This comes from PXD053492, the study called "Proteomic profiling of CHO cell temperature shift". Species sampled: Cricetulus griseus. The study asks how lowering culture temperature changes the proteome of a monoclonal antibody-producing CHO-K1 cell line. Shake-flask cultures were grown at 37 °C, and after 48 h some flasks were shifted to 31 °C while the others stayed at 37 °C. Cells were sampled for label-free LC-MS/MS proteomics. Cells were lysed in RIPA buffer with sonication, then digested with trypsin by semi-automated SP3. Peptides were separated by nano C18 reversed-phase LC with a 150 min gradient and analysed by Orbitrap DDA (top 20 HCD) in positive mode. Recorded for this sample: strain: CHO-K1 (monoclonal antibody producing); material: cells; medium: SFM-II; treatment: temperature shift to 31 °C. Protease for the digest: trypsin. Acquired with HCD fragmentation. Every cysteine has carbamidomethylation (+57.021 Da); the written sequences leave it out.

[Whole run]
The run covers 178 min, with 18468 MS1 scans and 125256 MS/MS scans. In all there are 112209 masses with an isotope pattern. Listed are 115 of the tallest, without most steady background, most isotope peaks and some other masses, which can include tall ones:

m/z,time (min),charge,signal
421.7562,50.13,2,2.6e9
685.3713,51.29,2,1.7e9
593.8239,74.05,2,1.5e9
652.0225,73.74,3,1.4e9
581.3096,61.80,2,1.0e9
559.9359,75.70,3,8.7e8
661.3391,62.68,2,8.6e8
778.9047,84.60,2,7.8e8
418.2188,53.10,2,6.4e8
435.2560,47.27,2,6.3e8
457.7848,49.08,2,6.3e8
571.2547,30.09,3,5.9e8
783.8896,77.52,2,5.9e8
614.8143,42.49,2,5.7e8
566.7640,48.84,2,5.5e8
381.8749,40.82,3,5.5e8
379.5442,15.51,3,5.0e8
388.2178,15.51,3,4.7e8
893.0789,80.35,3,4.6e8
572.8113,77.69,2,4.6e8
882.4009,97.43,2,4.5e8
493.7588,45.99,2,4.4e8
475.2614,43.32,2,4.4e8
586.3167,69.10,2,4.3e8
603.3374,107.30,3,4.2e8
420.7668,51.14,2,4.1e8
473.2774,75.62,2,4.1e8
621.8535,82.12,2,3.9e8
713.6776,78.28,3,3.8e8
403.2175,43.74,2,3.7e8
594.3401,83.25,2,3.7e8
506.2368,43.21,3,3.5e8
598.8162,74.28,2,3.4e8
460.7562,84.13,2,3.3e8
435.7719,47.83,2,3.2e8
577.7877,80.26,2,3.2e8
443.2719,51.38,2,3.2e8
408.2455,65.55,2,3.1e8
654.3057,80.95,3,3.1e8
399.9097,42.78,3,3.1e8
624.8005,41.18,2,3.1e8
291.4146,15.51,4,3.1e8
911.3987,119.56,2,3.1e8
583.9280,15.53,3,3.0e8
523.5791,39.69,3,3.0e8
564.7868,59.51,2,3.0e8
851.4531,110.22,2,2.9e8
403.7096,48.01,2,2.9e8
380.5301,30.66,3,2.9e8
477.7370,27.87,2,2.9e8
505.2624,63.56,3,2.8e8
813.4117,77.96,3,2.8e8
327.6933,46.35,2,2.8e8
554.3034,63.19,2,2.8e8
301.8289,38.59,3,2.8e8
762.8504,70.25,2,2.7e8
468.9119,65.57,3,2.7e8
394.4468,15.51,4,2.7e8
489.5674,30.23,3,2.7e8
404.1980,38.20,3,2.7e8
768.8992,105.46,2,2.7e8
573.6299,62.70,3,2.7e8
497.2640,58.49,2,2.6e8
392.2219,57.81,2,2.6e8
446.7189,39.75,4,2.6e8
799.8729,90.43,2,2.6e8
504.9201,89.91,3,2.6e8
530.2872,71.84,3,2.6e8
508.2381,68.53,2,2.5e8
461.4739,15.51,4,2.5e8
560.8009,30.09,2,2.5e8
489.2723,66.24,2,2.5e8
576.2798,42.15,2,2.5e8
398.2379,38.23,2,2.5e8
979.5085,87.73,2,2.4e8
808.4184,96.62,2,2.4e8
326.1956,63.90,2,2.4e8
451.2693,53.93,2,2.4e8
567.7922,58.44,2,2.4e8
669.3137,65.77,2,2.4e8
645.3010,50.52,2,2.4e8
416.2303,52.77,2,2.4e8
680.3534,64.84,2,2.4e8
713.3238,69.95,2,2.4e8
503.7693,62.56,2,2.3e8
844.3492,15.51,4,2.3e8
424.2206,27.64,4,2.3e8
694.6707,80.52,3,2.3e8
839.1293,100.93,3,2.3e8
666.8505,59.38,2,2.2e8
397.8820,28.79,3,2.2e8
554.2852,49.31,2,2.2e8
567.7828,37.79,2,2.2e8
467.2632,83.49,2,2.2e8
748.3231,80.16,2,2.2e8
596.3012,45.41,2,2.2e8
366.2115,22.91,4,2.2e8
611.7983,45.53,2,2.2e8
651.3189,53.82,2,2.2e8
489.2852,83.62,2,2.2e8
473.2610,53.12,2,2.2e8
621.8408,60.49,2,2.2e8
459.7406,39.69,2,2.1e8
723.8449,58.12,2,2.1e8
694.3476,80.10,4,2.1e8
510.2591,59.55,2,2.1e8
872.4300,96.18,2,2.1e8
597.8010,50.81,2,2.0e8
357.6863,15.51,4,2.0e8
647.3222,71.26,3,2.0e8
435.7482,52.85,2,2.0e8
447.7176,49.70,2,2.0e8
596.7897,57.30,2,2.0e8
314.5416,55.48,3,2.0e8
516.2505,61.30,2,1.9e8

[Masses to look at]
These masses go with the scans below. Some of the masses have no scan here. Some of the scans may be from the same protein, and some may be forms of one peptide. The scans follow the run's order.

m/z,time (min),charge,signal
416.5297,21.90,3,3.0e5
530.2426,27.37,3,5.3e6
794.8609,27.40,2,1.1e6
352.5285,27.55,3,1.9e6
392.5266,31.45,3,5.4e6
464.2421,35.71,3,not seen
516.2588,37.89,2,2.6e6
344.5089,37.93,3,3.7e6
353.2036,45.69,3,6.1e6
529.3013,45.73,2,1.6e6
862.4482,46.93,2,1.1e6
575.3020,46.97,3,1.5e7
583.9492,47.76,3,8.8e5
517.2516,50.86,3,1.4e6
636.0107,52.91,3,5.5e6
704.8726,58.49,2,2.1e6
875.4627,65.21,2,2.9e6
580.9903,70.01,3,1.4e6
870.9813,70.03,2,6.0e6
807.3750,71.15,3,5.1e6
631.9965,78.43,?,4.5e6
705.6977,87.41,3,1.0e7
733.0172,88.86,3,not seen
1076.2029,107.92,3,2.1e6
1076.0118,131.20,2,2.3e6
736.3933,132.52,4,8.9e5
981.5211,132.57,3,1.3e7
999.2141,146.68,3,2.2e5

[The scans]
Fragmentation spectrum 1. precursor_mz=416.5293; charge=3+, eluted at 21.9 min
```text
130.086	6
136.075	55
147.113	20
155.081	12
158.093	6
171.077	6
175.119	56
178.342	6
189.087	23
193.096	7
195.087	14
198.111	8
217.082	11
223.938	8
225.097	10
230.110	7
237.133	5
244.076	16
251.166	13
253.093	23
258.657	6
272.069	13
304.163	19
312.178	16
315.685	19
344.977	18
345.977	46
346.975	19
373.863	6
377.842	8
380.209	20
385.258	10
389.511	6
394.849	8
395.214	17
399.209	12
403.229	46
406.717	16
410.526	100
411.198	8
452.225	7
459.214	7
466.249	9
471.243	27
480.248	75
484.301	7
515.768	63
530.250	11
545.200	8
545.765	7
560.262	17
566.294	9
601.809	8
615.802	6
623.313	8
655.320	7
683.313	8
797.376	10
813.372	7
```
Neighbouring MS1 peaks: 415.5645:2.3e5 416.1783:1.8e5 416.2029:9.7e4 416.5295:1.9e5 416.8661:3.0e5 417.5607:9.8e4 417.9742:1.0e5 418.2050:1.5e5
Rank 1: QCEAEEAVRR
Confidence in the match: 0.99
Not ruled out: none
Interpreted peaks:
158.093  y1-17
175.119  y1
251.166  y4^2
272.069  b2-17
315.685  y5^2
380.209  y6^2
406.717  y7-18^2
410.526  precursor-18^3
471.243  y8-18^2
480.248  y8^2
484.301  y4-17
560.262  y9^2
Looks chimeric with: GTGHVSSGYVER, charge 3, m/z 416.87; its peaks: y2 304.163, y3 403.229, b5 452.225, y4 566.294, y5 623.313, b8 683.313, y7 797.376

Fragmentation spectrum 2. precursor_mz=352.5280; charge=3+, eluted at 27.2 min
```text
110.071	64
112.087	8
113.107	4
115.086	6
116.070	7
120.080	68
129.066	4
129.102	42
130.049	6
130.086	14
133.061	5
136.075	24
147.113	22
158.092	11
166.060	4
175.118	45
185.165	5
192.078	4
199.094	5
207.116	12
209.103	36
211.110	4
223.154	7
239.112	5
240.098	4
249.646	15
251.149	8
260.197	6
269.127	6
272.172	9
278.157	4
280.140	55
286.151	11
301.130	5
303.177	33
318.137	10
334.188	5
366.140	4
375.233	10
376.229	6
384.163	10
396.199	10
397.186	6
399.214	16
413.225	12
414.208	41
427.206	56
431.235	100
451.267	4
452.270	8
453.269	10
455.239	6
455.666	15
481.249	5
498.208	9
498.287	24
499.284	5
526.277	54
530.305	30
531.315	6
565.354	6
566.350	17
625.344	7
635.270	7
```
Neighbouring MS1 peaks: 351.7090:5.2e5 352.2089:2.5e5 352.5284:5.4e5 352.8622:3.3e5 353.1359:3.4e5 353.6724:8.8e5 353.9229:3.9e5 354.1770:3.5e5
Rank 1: AHAFVVQQR
Confidence in the match: 0.99
Not ruled out: none
Interpreted peaks:
110.071  imm(H)
112.087  imm(R-17)
120.080  imm(F)
158.092  y1-17
175.118  y1
209.103  b2
280.140  b3
286.151  y2-17
303.177  y2
399.214  a4
413.225  y3-18
414.208  y3-17
427.206  b4
431.235  y3
455.239  internal HAFV
526.277  b5
530.305  y4
625.344  b6

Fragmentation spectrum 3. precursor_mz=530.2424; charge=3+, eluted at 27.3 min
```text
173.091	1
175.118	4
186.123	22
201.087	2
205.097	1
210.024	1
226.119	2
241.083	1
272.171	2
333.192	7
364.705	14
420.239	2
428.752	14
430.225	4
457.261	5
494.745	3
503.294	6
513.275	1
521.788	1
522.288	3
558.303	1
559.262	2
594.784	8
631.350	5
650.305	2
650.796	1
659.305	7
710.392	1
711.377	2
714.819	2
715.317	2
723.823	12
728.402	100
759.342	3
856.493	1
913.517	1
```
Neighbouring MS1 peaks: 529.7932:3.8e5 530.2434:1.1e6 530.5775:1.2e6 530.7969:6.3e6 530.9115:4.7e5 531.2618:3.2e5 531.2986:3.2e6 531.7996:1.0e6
Rank 1: AAEEAEEAREQAER
Confidence in the match: 0.99
Not ruled out: none
Interpreted peaks:
175.118  y1
430.225  y7^2
494.745  y8^2
559.262  y9^2
594.784  y10^2
650.305  y11-18^2
650.796  y11-17^2
659.305  y11^2
714.819  y12-18^2
715.317  y12-17^2
723.823  y12^2
759.342  y13^2

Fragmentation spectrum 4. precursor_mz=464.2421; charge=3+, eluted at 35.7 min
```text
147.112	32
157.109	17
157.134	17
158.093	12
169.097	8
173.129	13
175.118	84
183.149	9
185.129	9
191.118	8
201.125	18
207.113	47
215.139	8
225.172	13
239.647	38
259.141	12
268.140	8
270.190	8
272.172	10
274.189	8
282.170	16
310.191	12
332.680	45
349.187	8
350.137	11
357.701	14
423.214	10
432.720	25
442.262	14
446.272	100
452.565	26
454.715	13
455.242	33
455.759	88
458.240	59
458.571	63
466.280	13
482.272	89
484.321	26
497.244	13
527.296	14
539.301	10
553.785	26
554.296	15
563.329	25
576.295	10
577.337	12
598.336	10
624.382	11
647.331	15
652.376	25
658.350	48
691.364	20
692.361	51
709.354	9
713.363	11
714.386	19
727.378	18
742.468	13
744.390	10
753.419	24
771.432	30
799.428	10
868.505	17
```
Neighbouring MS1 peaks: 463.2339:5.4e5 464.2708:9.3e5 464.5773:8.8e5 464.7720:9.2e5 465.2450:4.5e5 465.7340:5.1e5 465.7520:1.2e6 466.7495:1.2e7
Rank 1: QRLEAEADRFR
Confidence in the match: 0.99
Not ruled out: none
Interpreted peaks:
157.109  y1-18
158.093  y1-17
175.118  y1
191.118  b3-17^2
239.647  y3^2
268.140  b2-17
332.680  y5^2
432.720  y7^2
458.240  precursor-18^3
458.571  precursor-17^3
497.244  y8^2
527.296  b4
553.785  y9^2
576.295  y4-17
598.336  b5
647.331  y5-17
709.354  b6-18
727.378  b6
Looks chimeric with: RLPDGLTR, charge 2, m/z 464.27; its peaks: y4 446.272, b4 482.272, b6 652.376, y6 658.350

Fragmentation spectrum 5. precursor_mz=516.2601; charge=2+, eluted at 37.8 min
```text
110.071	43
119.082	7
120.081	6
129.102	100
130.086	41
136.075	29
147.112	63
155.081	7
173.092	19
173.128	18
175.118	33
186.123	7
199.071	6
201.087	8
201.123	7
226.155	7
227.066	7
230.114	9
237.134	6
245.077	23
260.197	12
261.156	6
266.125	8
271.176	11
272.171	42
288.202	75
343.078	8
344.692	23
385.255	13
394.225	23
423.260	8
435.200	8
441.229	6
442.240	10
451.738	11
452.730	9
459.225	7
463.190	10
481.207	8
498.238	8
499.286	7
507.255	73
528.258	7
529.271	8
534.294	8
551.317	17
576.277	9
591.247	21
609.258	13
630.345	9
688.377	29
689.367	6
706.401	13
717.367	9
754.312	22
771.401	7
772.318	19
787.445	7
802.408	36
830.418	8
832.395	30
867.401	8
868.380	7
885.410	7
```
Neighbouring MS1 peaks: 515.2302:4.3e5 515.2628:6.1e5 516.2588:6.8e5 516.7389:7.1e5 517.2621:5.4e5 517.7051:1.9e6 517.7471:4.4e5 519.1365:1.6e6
Rank 1: EDVHQYLK
Confidence in the match: 0.99
Not ruled out: none
Interpreted peaks:
110.071  imm(H)
129.102  y1-18
130.086  y1-17
136.075  imm(Y)
147.112  y1
227.066  b2-18
237.134  internal VH
245.077  b2
260.197  y2
266.125  internal HQ
344.692  y5^2
394.225  y6^2
423.260  y3
451.738  y7^2
463.190  b4-18
481.207  b4
507.255  precursor-18^2
528.258  internal VHQY
534.294  y4-17
551.317  y4
591.247  b5-18
609.258  b5
688.377  y5
754.312  b6-18
772.318  b6
787.445  y6
867.401  b7-18
868.380  b7-17
885.410  b7

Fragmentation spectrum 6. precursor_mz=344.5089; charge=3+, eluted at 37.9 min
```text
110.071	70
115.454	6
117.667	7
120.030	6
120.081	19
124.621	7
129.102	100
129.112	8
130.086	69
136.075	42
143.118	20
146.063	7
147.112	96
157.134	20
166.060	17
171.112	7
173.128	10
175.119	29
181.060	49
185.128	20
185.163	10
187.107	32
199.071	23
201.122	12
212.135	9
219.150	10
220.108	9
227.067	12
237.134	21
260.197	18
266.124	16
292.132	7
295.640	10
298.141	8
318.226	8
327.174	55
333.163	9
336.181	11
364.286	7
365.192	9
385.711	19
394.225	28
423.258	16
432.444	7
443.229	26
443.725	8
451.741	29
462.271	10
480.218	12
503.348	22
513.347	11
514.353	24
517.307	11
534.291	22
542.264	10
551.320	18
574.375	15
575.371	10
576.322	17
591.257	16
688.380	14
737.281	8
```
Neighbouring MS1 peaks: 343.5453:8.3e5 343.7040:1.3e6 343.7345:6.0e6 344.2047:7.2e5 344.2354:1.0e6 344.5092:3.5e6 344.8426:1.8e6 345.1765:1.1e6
Same neutral mass as scan 5, at another charge and at about the same time. Shared peaks include that scan's y1, y2, y3, y4, y5, y6^2 and y7^2.
Rank 1: EDVHQYLK
Confidence in the match: 0.99
Not ruled out: none
Interpreted peaks:
110.071  imm(H)
129.102  y1-18
130.086  y1-17
136.075  imm(Y)
147.112  y1
212.135  y3^2
227.067  b2-18
237.134  internal VH
260.197  y2
266.124  internal HQ
292.132  internal QY
336.181  y5-17^2
365.192  internal VHQ
385.711  y6-17^2
394.225  y6^2
423.258  y3
443.229  y7-17^2
451.741  y7^2
480.218  internal DVHQ
534.291  y4-17
551.320  y4
591.257  b5-18
688.380  y5

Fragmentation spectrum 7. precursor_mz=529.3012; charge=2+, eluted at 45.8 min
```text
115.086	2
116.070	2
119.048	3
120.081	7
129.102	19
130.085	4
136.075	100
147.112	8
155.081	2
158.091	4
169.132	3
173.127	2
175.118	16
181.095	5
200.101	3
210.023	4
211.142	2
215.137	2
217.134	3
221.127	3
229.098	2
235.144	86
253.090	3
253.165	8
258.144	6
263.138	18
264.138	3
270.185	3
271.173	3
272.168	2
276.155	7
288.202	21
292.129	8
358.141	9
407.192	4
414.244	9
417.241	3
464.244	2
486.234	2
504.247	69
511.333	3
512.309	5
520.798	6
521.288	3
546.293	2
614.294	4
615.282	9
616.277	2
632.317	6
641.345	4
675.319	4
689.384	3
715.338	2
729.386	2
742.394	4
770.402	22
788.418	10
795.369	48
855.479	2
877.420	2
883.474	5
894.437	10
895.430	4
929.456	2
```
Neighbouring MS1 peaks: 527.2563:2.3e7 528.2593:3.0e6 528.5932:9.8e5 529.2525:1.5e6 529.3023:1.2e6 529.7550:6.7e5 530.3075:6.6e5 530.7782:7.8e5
Rank 1: LRIEEEIR
Confidence in the match: 0.99
Not ruled out: none
Interpreted peaks:
158.091  y1-17
175.118  y1
253.165  b2-17
271.173  y2-17
288.202  y2
417.241  y3
464.244  y7-17^2
512.309  b4
520.798  precursor-17^2
546.293  y4
675.319  y5
770.402  b6
788.418  y6
883.474  b7
Looks chimeric with: YVYQPMEK, charge 2, m/z 529.25; its peaks: y1 147.112, b2 263.138, y2 276.155, y3 407.192, y4 504.247, y6 795.369, y7 894.437

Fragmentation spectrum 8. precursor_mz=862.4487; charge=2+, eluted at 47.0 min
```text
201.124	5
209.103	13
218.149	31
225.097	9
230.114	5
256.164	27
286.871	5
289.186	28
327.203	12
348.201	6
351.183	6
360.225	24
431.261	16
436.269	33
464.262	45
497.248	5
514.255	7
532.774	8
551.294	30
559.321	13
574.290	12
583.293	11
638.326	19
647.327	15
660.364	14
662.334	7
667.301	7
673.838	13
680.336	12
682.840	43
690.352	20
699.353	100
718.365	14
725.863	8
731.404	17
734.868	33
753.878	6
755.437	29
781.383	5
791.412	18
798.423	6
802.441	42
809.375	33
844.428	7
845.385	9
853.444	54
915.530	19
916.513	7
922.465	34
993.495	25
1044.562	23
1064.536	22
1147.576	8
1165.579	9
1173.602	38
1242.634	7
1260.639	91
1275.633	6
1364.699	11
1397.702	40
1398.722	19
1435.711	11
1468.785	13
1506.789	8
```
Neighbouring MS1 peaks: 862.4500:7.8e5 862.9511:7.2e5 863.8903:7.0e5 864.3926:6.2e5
Rank 1: AALAHSEEIAATQAAAAK
Confidence in the match: 0.99
Not ruled out: none
Interpreted peaks:
201.124  y2-17
209.103  internal AH
218.149  y2
225.097  internal HS
230.114  internal TQ
256.164  b3
289.186  y3
327.203  b4
360.225  y4
431.261  y5
436.269  a5
464.262  b5
497.248  b10^2
532.774  b11^2
551.294  b6
559.321  y6
574.290  b12-18^2
583.293  b12^2
638.326  b13-18^2
647.327  b13^2
660.364  y7
662.334  b7-18
673.838  b14-18^2
680.336  b7
682.840  b14^2
690.352  y14-18^2
699.353  y14^2
718.365  b15^2
725.863  y15-18^2
731.404  y8
734.868  y15^2
753.878  b16^2
781.383  a8
791.412  y16^2
802.441  y9
809.375  b8
853.444  precursor-18^2
915.530  y10
922.465  b9
993.495  b10
1044.562  y11
1064.536  b11
1147.576  b12-18
1165.579  b12
1173.602  y12
1242.634  y13-18
1260.639  y13
1275.633  b13-18
1364.699  b14
1397.702  y14
1435.711  b15

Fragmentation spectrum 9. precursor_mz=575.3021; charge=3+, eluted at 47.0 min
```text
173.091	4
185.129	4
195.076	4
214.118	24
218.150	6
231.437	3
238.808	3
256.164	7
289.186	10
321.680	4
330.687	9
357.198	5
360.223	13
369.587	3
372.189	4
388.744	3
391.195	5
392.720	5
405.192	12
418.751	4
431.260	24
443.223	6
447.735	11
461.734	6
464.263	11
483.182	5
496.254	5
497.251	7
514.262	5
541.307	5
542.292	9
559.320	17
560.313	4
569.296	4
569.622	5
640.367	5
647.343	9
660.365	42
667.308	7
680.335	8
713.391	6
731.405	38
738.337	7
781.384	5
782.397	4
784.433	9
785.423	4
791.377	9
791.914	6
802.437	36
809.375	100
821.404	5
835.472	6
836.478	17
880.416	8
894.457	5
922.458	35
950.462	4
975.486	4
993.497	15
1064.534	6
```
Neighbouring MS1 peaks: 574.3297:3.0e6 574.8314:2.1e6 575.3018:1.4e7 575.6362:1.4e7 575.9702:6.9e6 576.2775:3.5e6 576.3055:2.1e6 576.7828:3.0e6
The same neutral mass as scan 8, in a different charge state and at about the same time. Shared peaks include scan 8's y2, y3, y4, y5, y6, y7, y8 and y9.
Rank 1: AALAHSEEIAATQAAAAK
Confidence in the match: 0.99
Not ruled out: none
Interpreted peaks:
173.091  internal AT
185.129  internal AL
214.118  internal AAA
218.150  y2
256.164  b3
289.186  y3
321.680  y7-18^2
330.687  y7^2
357.198  y8-18^2
360.223  y4
372.189  internal AATQ
392.720  y9-18^2
405.192  b8^2
431.260  y5
461.734  b9^2
464.263  b5
483.182  internal HSEE
497.251  b10^2
542.292  y6-17
559.320  y6
569.296  precursor-18^3
569.622  precursor-17^3
660.365  y7
680.335  b7
713.391  y8-18
731.405  y8
781.384  a8
782.397  y16-18^2
784.433  y9-18
785.423  y9-17
791.377  b8-18
802.437  y9
809.375  b8
922.458  b9
975.486  b10-18
993.497  b10
1064.534  b11

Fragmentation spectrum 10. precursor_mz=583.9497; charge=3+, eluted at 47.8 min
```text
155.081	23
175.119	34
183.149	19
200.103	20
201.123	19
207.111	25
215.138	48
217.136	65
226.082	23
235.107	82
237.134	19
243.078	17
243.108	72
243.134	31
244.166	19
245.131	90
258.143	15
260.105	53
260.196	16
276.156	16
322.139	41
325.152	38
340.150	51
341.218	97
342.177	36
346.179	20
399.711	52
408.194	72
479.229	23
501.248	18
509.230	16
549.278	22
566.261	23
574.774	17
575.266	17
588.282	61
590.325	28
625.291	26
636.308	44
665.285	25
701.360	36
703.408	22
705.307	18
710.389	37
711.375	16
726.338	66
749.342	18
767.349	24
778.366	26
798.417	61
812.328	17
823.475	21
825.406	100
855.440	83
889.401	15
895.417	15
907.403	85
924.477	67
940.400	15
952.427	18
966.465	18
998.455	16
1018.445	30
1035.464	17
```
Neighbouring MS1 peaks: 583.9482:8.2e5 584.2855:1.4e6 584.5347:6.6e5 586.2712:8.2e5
Rank 1: SPHVQSMQGPLSCPPK
Confidence in the match: 0.99
Not ruled out: none
Interpreted peaks:
244.166  y2
341.218  y3
342.177  y6-18^2
399.711  y7^2
501.248  y4
549.278  b5
588.282  y5
636.308  b6
701.360  y6
749.342  b7-18
767.349  b7
798.417  y7
855.440  y8
895.417  b8
952.427  b9
966.465  y9-17

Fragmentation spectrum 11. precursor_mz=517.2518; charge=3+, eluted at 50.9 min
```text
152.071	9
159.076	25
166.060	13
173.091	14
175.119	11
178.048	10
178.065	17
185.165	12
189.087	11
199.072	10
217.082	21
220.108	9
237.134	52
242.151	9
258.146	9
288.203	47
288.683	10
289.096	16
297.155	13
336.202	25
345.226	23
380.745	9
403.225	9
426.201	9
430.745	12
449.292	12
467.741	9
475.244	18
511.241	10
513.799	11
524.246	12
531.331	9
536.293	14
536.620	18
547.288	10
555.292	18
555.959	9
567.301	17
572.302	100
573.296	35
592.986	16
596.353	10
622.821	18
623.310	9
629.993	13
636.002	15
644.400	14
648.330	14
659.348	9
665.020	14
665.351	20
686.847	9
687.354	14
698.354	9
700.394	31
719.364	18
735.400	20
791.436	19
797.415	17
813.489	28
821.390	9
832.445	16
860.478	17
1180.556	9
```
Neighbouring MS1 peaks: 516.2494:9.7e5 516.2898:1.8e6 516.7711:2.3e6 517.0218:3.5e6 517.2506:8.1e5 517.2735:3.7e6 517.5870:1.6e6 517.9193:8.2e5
Rank 1: CQQCISELKDIR
Confidence in the match: 0.99
Not ruled out: none
Interpreted peaks:
175.119  y1
288.203  y2
289.096  b2
403.225  y3
430.745  y7^2
567.301  y9^2
622.821  y10-17^2
686.847  y11-17^2
687.354  y11-17^2 M+1
860.478  y7

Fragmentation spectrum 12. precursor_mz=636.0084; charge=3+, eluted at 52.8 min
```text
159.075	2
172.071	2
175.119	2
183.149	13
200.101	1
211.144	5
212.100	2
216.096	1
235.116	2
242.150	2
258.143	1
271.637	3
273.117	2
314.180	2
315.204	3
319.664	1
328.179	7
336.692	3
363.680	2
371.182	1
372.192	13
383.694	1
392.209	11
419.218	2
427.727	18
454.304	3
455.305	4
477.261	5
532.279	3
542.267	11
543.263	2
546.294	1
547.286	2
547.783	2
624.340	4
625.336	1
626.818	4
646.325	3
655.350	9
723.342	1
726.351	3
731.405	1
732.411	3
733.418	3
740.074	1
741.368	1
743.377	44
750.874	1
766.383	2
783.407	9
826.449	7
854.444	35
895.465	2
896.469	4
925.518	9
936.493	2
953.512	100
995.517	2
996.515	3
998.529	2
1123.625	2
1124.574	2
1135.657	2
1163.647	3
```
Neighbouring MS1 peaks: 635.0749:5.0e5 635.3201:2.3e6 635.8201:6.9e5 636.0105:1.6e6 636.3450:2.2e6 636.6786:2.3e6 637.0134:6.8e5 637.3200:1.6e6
Rank 1: RQEQIQAVPIPNSQAAR
Confidence in the match: 0.99
Not ruled out: none
Interpreted peaks:
175.119  y1
183.149  internal PI-28
200.101  internal QA
211.144  internal PI
212.100  internal PN
216.096  internal SQ
242.150  internal QI
271.637  b4^2
319.664  b5-17^2
328.179  b5^2
363.680  y7-17^2
372.192  y7^2
383.694  b6-17^2
392.209  b6^2
419.218  b7-17^2
427.727  b7^2
477.261  b8^2
532.279  y5
542.267  b4
646.325  y6
655.350  b5
726.351  y7-17
743.377  y7
766.383  b6-17
783.407  b6
826.449  a7
854.444  b7
925.518  a8
936.493  b8-17
953.512  b8
1123.625  y11
1135.657  a10
1163.647  b10

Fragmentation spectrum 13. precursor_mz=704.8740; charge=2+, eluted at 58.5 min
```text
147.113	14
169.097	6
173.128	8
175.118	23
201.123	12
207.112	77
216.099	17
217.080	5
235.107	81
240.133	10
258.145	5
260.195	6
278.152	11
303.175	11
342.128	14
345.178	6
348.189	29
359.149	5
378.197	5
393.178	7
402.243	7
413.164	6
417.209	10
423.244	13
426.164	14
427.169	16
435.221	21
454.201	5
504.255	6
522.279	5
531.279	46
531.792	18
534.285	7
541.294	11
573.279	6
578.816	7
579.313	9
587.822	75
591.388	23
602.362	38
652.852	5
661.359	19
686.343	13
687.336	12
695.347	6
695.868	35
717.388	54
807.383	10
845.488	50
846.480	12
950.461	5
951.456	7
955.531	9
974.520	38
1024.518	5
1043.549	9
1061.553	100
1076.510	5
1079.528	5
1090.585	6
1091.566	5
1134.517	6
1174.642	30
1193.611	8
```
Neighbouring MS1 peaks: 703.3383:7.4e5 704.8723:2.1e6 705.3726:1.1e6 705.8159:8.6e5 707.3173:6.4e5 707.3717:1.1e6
Rank 1: SFLSEKDSLVQR
Confidence in the match: 0.99
Not ruled out: none
Interpreted peaks:
173.128  internal LS-28
175.118  y1
201.123  internal LS
207.112  a2
217.080  internal SE
235.107  b2
240.133  internal EK-18
258.145  internal EK
303.175  y2
348.189  b3
402.243  y3
417.209  b4-18
423.244  y7^2
435.221  b4
504.255  b9^2
522.279  y9-18^2
531.279  y9^2
578.816  y10-18^2
579.313  y10-17^2
587.822  y10^2
602.362  y5
652.852  y11-17^2
661.359  y11^2
695.868  precursor-18^2
717.388  y6
807.383  b7
845.488  y7
974.520  y8
1043.549  y9-18
1061.553  y9
1174.642  y10

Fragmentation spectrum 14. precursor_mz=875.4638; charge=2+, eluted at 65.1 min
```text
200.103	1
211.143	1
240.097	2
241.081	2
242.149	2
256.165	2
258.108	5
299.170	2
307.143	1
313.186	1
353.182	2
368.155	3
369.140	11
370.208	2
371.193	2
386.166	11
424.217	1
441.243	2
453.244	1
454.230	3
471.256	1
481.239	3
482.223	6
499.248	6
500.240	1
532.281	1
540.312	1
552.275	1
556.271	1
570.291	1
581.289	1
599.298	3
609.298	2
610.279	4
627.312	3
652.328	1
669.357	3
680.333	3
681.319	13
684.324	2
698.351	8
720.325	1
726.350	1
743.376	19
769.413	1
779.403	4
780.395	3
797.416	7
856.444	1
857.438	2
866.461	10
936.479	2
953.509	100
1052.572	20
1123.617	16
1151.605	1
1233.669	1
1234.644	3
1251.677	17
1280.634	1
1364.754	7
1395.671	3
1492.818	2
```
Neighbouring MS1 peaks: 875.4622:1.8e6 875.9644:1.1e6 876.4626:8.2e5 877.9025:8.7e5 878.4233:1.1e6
Against scan 12, this peptide measures about 156.09 Da lighter. Recurring here: that scan's y5, y7 and y11. Shifted by that mass: scan 12's b4 to 386.166 (b3 here), b5 to 499.248 (b4 here), b6 to 627.312 (b5 here), b7 to 698.351 (b6 here), b8 to 797.416 (b7 here).
Rank 1: QEQIQAVPIPNSQAAR
Confidence in the match: 0.99
Not ruled out: none
Interpreted peaks:
200.103  internal QA
211.143  internal PI
240.097  b2-18
241.081  b2-17
242.149  internal QI
258.108  b2
299.170  internal QAV
313.186  internal IQA
353.182  internal EQI-18
368.155  b3-18
369.140  b3-17
370.208  internal QIQ
371.193  internal EQI
386.166  b3
441.243  internal QIQA
471.256  a4
481.239  b4-18
482.223  b4-17
499.248  b4
532.281  y5
609.298  b5-18
610.279  b5-17
627.312  b5
680.333  b6-18
681.319  b6-17
698.351  b6
726.350  y7-17
743.376  y7
769.413  a7
779.403  b7-18
780.395  b7-17
797.416  b7
866.461  precursor-18^2
936.479  y9-17
953.509  y9
1052.572  y10
1123.617  y11
1233.669  y12-18
1234.644  y12-17
1251.677  y12
1364.754  y13
1492.818  y14

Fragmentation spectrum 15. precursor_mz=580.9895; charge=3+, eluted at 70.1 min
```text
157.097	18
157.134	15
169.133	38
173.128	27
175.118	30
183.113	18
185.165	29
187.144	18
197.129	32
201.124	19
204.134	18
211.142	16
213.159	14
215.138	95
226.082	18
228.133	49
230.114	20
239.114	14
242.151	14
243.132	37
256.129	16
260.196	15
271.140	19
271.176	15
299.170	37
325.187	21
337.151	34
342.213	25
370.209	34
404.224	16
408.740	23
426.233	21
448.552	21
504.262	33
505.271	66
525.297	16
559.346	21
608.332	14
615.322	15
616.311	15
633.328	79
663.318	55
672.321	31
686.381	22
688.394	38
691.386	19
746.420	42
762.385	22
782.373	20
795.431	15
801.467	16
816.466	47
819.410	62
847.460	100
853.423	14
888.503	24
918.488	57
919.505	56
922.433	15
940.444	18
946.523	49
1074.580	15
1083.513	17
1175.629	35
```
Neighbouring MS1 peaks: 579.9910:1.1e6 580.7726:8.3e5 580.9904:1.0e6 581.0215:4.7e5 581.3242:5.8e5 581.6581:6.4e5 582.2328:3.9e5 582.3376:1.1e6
Rank 1: AGVAAPVTQVTLQTTQR
Confidence in the match: 0.99
Not ruled out: none
Interpreted peaks:
175.118  y1
228.133  b3
242.151  internal VAA
271.176  a4
299.170  b4
342.213  a5
370.209  b5
404.224  y3
426.233  internal PVTQ
505.271  y4
525.297  internal PVTQV
615.322  y5-18
633.328  y5
686.381  y12^2
746.420  y6
795.431  b9
847.460  y7
946.523  y8
1074.580  y9
1175.629  y10

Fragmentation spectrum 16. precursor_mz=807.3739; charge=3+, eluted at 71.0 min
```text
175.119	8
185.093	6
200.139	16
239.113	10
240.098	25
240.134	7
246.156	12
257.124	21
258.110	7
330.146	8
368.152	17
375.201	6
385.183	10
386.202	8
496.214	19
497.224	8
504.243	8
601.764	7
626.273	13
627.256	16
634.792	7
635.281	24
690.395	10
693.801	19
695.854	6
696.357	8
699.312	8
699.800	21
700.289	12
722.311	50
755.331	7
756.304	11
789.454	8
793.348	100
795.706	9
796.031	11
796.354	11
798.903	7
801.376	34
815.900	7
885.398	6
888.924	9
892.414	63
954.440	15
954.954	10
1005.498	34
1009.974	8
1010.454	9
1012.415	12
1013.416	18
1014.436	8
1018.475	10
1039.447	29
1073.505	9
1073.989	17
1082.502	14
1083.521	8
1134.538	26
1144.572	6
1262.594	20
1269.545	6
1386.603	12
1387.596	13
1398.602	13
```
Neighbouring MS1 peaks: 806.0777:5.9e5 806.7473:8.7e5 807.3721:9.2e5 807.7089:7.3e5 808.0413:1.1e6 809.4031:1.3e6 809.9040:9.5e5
Rank 1: QQQQMEQEKQELVASMEEAR
Confidence in the match: 0.99
Not ruled out: none
Interpreted peaks:
175.119  y1
239.113  b2-18
240.098  b2-17
246.156  y2
257.124  b2
258.110  internal EQ
368.152  b3-17
375.201  y3
385.183  b3
386.202  internal QEK
496.214  b4-17
504.243  y4
626.273  b5-18
627.256  b5-17
634.792  b10-18^2
635.281  y5
695.854  y12^2
696.357  y12^2 M+1
699.312  b11-18^2
699.800  b11-17^2
722.311  y6
756.304  b6-17
793.348  y7
801.376  precursor-18^3
815.900  y14-17^2
888.924  y15^2
892.414  y8
954.440  y16^2
1005.498  y9
1009.974  y17-17^2
1012.415  b8-18
1018.475  y17^2
1073.505  y18-18^2
1073.989  y18-17^2
1082.502  y18^2
1134.538  y10
1262.594  y11
1269.545  b10-17
1398.602  b11-17

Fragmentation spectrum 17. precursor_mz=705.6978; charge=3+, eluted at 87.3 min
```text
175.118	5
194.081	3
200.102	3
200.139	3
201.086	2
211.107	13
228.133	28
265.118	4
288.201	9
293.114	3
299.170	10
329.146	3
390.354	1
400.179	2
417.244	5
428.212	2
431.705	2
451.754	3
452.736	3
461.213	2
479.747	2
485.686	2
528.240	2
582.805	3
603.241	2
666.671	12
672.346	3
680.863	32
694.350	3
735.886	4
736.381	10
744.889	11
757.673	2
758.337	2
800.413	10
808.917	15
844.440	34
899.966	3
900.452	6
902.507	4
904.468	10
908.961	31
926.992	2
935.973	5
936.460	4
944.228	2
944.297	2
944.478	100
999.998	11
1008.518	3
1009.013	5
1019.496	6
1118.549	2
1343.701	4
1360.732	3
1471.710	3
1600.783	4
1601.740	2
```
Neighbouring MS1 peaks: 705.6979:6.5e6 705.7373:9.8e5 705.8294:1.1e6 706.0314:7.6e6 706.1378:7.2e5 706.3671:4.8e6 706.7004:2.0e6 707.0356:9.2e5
Rank 1: VQAEAQQPVFDTLRDELR
Confidence in the match: 0.99
Not ruled out: none
Interpreted peaks:
175.118  y1
200.102  internal QA
200.139  a2
201.086  internal AE
211.107  b2-17
228.133  b2
288.201  y2
299.170  b3
329.146  internal QAE
400.179  internal QAEA
417.244  y3
428.212  b4
451.754  y7^2
582.805  y9^2
672.346  y11-17^2
680.863  y11^2
735.886  y12-18^2
736.381  y12-17^2
744.889  y12^2
800.413  y13-17^2
808.917  y13^2
844.440  y14^2
900.452  y15-17^2
902.507  y7
908.961  y15^2
935.973  y16-17^2
944.478  y16^2
999.998  y17-17^2
1343.701  y11-17

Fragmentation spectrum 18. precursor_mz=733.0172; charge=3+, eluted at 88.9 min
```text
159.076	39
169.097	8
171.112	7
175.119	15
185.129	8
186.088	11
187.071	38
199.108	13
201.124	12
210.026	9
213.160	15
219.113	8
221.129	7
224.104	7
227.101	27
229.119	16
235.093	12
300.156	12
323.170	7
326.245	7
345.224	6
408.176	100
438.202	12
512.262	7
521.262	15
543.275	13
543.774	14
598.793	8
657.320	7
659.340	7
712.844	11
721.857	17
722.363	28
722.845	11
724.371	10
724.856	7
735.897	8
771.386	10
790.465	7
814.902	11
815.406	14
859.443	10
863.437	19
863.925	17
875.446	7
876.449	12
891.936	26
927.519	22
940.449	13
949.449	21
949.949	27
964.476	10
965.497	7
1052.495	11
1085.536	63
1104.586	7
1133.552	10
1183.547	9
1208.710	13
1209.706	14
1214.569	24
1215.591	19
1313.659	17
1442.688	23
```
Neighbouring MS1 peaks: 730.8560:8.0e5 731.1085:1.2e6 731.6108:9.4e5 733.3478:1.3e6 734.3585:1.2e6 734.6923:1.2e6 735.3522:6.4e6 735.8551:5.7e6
Rank 1: DALDGPSVEVEPEHTFEGLR
Confidence in the match: 0.99
Not ruled out: none
Interpreted peaks:
159.076  a2
171.112  internal GL
175.119  y1
185.129  internal AL
187.071  b2
199.108  internal EP-28
201.124  internal LD-28
227.101  internal EP
229.119  internal LD
300.156  b3
345.224  y3
543.275  y9^2
543.774  y9^2 M+1
598.793  y10-18^2
657.320  y11^2
712.844  y12-18^2
721.857  y12^2
722.363  y12^2 M+1
771.386  y13^2
814.902  y14^2
815.406  y14^2 M+1
859.443  y7
863.437  y15^2
891.936  y16^2
940.449  y17-18^2
949.449  y17^2
949.949  y17^2 M+1
1085.536  y9
1214.569  y10
1313.659  y11
1442.688  y12

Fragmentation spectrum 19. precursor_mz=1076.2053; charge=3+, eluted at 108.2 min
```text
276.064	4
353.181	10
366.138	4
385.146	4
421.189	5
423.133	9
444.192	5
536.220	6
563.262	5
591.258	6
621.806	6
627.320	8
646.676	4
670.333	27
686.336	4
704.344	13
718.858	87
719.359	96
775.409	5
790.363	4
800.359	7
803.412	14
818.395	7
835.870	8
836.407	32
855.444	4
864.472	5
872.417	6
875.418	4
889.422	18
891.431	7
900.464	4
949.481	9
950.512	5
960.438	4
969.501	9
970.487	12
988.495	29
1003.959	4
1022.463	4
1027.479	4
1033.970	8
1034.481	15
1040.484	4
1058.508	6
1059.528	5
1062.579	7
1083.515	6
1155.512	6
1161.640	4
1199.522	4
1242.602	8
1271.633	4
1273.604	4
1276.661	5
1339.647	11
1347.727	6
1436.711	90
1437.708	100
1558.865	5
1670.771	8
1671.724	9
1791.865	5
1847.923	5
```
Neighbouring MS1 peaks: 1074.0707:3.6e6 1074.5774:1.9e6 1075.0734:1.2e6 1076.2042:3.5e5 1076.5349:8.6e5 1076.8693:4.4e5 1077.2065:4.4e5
Rank 1: VLSGSSSEAAVPSVCFLVPPPNQEAQEAVTR
Confidence in the match: 0.60
Not ruled out: another sequence or form, 0.40
Interpreted peaks:
421.189  internal CFL
444.192  internal PSVC
591.258  internal PSVCF
621.806  y11^2
670.333  y12^2
686.336  y6-17
704.344  internal PSVCFL
718.858  y13^2
719.359  y13^2 M+1
818.395  b9
889.422  b10
970.487  b11-18
988.495  b11
1242.602  y11
1271.633  b14
1339.647  y12
1436.711  y13
1437.708  y13 M+1

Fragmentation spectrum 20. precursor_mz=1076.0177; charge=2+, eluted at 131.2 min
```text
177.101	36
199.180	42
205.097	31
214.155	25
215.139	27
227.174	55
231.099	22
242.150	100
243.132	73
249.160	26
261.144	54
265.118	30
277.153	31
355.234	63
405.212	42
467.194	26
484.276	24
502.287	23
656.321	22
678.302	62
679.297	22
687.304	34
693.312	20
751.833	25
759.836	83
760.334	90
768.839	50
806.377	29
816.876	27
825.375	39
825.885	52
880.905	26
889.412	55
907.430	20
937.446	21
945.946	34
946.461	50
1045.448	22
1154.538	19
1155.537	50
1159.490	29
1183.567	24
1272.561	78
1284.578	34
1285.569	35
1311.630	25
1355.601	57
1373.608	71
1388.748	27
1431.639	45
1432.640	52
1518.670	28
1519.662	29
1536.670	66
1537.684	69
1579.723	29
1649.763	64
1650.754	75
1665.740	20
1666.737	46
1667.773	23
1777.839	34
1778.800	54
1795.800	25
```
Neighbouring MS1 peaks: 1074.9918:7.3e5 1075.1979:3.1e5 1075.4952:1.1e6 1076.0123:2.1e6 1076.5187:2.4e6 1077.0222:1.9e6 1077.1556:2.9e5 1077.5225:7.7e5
Rank 1: GFFDPNTHENLTYLQLLE
Confidence in the match: 0.99
Not ruled out: none
Interpreted peaks:
177.101  a2
199.180  internal LL-28
205.097  b2
214.155  internal LQ-28
215.139  internal LT
227.174  internal LL
242.150  internal LQ
243.132  y2-18
249.160  internal YL-28
261.144  y2
265.118  internal TY
277.153  internal YL
355.234  internal LQL
405.212  internal YLQ
467.194  b4
484.276  y4-18
502.287  y4
678.302  b12-18^2
687.304  b12^2
759.836  b13-18^2
760.334  b13-17^2
768.839  b13^2
816.876  b14-17^2
825.375  b14^2
880.905  b15-17^2
889.412  b15^2
937.446  b16-17^2
945.946  b16^2
1045.448  b9
1159.490  b10
1272.561  b11
1355.601  b12-18
1373.608  b12
1518.670  b13-18
1519.662  b13-17
1536.670  b13
1537.684  b13 M+1
1649.763  b14
1650.754  b14 M+1
1777.839  b15

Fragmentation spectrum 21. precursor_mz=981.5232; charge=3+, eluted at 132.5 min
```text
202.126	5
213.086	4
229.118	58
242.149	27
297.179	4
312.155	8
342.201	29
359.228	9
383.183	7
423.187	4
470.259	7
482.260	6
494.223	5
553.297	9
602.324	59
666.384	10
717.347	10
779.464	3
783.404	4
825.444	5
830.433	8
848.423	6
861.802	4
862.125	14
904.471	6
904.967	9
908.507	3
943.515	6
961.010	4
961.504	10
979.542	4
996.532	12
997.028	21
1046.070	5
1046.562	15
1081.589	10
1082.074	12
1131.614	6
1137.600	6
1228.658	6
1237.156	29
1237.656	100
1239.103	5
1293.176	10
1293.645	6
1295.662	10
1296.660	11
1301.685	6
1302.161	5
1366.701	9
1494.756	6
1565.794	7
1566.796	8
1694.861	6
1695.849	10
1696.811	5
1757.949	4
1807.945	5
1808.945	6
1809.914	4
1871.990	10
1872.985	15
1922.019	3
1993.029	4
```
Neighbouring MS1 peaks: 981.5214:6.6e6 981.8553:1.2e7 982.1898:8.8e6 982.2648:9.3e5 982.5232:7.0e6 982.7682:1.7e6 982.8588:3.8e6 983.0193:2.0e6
Rank 1: DLLQPDVAVALLEAQAGTGHIIDPATSAR
Confidence in the match: 0.99
Not ruled out: none
Interpreted peaks:
213.086  internal PD
229.118  b2
242.149  internal LQ
312.155  internal PDV
342.201  b3
470.259  b4
482.260  internal PDVAV
553.297  internal PDVAVA
602.324  y6
717.347  y7
783.404  y16^2
830.433  y8
904.471  y18^2
904.967  y18^2 M+1
943.515  y9
961.010  y19^2
996.532  y20^2
997.028  y20^2 M+1
1046.070  y21^2
1081.589  y22^2
1137.600  y11
1228.658  y25-17^2
1237.156  y25^2
1295.662  y13
1296.660  y13 M+1
1366.701  y14
1494.756  y15
1565.794  y16
1566.796  y16 M+1
1694.861  y17
1807.945  y18
1808.945  y18 M+1

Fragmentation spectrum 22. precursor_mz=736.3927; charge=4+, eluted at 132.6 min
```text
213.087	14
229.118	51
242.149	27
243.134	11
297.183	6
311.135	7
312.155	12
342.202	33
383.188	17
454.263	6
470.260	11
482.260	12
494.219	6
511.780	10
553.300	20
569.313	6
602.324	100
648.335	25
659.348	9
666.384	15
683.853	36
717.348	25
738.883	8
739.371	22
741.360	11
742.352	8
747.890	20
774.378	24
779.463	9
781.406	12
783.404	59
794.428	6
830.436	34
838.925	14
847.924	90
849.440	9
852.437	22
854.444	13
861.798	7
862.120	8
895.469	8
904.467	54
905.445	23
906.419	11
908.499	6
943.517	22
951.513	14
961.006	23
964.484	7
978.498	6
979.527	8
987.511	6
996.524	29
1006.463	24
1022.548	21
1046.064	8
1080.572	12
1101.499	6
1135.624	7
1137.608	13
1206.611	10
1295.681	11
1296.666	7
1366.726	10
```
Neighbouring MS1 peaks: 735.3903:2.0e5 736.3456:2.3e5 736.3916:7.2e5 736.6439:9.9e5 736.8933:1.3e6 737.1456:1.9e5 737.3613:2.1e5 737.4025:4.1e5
The same neutral mass as scan 21, in a different charge state and at about the same time. The peaks in common include that scan's y9, y11, y13, y16^2, y18^2, y19^2, y20^2 and y21^2.
Rank 1: DLLQPDVAVALLEAQAGTGHIIDPATSAR
Confidence in the match: 0.99
Not ruled out: none
Interpreted peaks:
213.087  internal PD
229.118  b2
242.149  internal LQ
243.134  internal LE
312.155  internal PDV
342.202  b3
470.260  b4
482.260  internal PDVAV
553.300  internal PDVAVA
602.324  y6
648.335  y13^2
683.853  y14^2
717.348  y7
738.883  y15-18^2
739.371  y15-17^2
747.890  y15^2
781.406  b7
783.404  y16^2
830.436  y8
838.925  y17-18^2
847.924  y17^2
852.437  b8
895.469  y18-18^2
904.467  y18^2
943.517  y9
951.513  b9
961.006  y19^2
987.511  y20-18^2
996.524  y20^2
1022.548  b10
1046.064  y21^2
1080.572  y10
1135.624  b11
1137.608  y11
1295.681  y13
1296.666  b26-18^2

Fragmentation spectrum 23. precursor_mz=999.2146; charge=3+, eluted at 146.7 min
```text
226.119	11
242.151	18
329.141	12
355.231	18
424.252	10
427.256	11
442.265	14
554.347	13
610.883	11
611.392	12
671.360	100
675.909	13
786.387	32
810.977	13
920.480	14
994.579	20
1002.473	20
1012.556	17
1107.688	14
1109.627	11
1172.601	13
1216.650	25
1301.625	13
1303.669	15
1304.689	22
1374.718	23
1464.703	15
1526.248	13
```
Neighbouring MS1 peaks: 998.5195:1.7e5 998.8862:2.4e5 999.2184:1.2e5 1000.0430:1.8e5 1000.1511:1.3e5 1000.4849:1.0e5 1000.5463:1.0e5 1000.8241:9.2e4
Rank 1: QLLSPGTALILLEAQAASGFLLDPVWNR with an M+2 precursor
Confidence in the match: 0.75
Not ruled out: QLLSPGTALILLEAQ(+0.98)AASGFLLDPVWNR with an M+1 precursor, 0.15
Interpreted peaks (top candidate):
242.151  b2
355.231  b3
424.252  b4-18
427.256  internal LLEA
442.265  b4
671.360  y5
786.387  y6
994.579  b10
1012.556  y8
1107.688  b11
1216.650  y10
1303.669  y11
1374.718  y12

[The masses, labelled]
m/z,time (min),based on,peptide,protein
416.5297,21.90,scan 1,QCEAEEAVRR,Plectin (A0A8C2MMF7)
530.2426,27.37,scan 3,AAEEAEEAREQAER,Plectin (A0A8C2MMF7)
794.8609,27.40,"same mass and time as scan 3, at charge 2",AAEEAEEAREQAER,Plectin (A0A8C2MMF7)
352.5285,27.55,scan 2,AHAFVVQQR,Plectin (A0A8C2MMF7)
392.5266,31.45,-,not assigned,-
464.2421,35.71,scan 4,QRLEAEADRFR,Plectin (A0A8C2MMF7)
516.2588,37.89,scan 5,EDVHQYLK,Plectin (A0A8C2MMF7)
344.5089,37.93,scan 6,EDVHQYLK,Plectin (A0A8C2MMF7)
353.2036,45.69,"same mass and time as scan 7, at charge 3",LRIEEEIR,Plectin (A0A8C2MMF7)
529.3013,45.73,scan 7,LRIEEEIR,Plectin (A0A8C2MMF7)
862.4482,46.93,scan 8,AALAHSEEIAATQAAAAK,Plectin (A0A8C2MMF7)
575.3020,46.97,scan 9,AALAHSEEIAATQAAAAK,Plectin (A0A8C2MMF7)
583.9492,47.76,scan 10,SPHVQSMQGPLSCPPK,Plectin (A0A8C2MMF7)
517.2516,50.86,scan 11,CQQCISELKDIR,Plectin (A0A8C2MMF7)
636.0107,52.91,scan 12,RQEQIQAVPIPNSQAAR,Plectin (A0A8C2MMF7)
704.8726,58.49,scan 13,SFLSEKDSLVQR,Plectin (A0A8C2MMF7)
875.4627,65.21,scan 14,QEQIQAVPIPNSQAAR,Plectin (A0A8C2MMF7)
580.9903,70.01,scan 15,AGVAAPVTQVTLQTTQR,Plectin (A0A8C2MMF7)
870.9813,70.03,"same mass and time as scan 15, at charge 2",AGVAAPVTQVTLQTTQR,Plectin (A0A8C2MMF7)
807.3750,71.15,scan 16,QQQQMEQEKQELVASMEEAR,Plectin (A0A8C2MMF7)
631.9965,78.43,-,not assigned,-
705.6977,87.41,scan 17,VQAEAQQPVFDTLRDELR,Plectin (A0A8C2MMF7)
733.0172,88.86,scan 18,DALDGPSVEVEPEHTFEGLR,Plectin (A0A8C2MMF7)
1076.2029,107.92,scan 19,VLSGSSSEAAVPSVCFLVPPPNQEAQEAVTR (uncertain),"Plectin (A0A8C2MMF7), if the peptide is right"
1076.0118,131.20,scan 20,GFFDPNTHENLTYLQLLE,Plectin (A0A8C2MMF7)
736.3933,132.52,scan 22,DLLQPDVAVALLEAQAGTGHIIDPATSAR,Plectin (A0A8C2MMF7)
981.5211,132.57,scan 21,DLLQPDVAVALLEAQAGTGHIIDPATSAR,Plectin (A0A8C2MMF7)
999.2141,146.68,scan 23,QLLSPGTALILLEAQAASGFLLDPVWNR with an M+2 precursor (uncertain),Plectin (A0A8C2MMF7)

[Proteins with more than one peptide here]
- Scans 1, 2, 3, 4, 5, 6, 7, 8, 9, 10, 11, 12, 13, 14, 15, 16, 17, 18, 20, 21, 22 and 23: 19 peptides of Plectin (LOC113834516, A0A8C2MMF7). These scans cover residues 114-129, 642-658, 1127-1138, 1282-1299, 1374-1390, 1593-1600, 1932-1942, 2198-2206, 2234-2247, 2639-2650, 2682-2701, 2704-2713, 2752-2769, 2776-2795, 2831-2838, 2864-2891, 2997-3014 and 3192-3220 of its 4692 residues. Scan 19 may belong here too.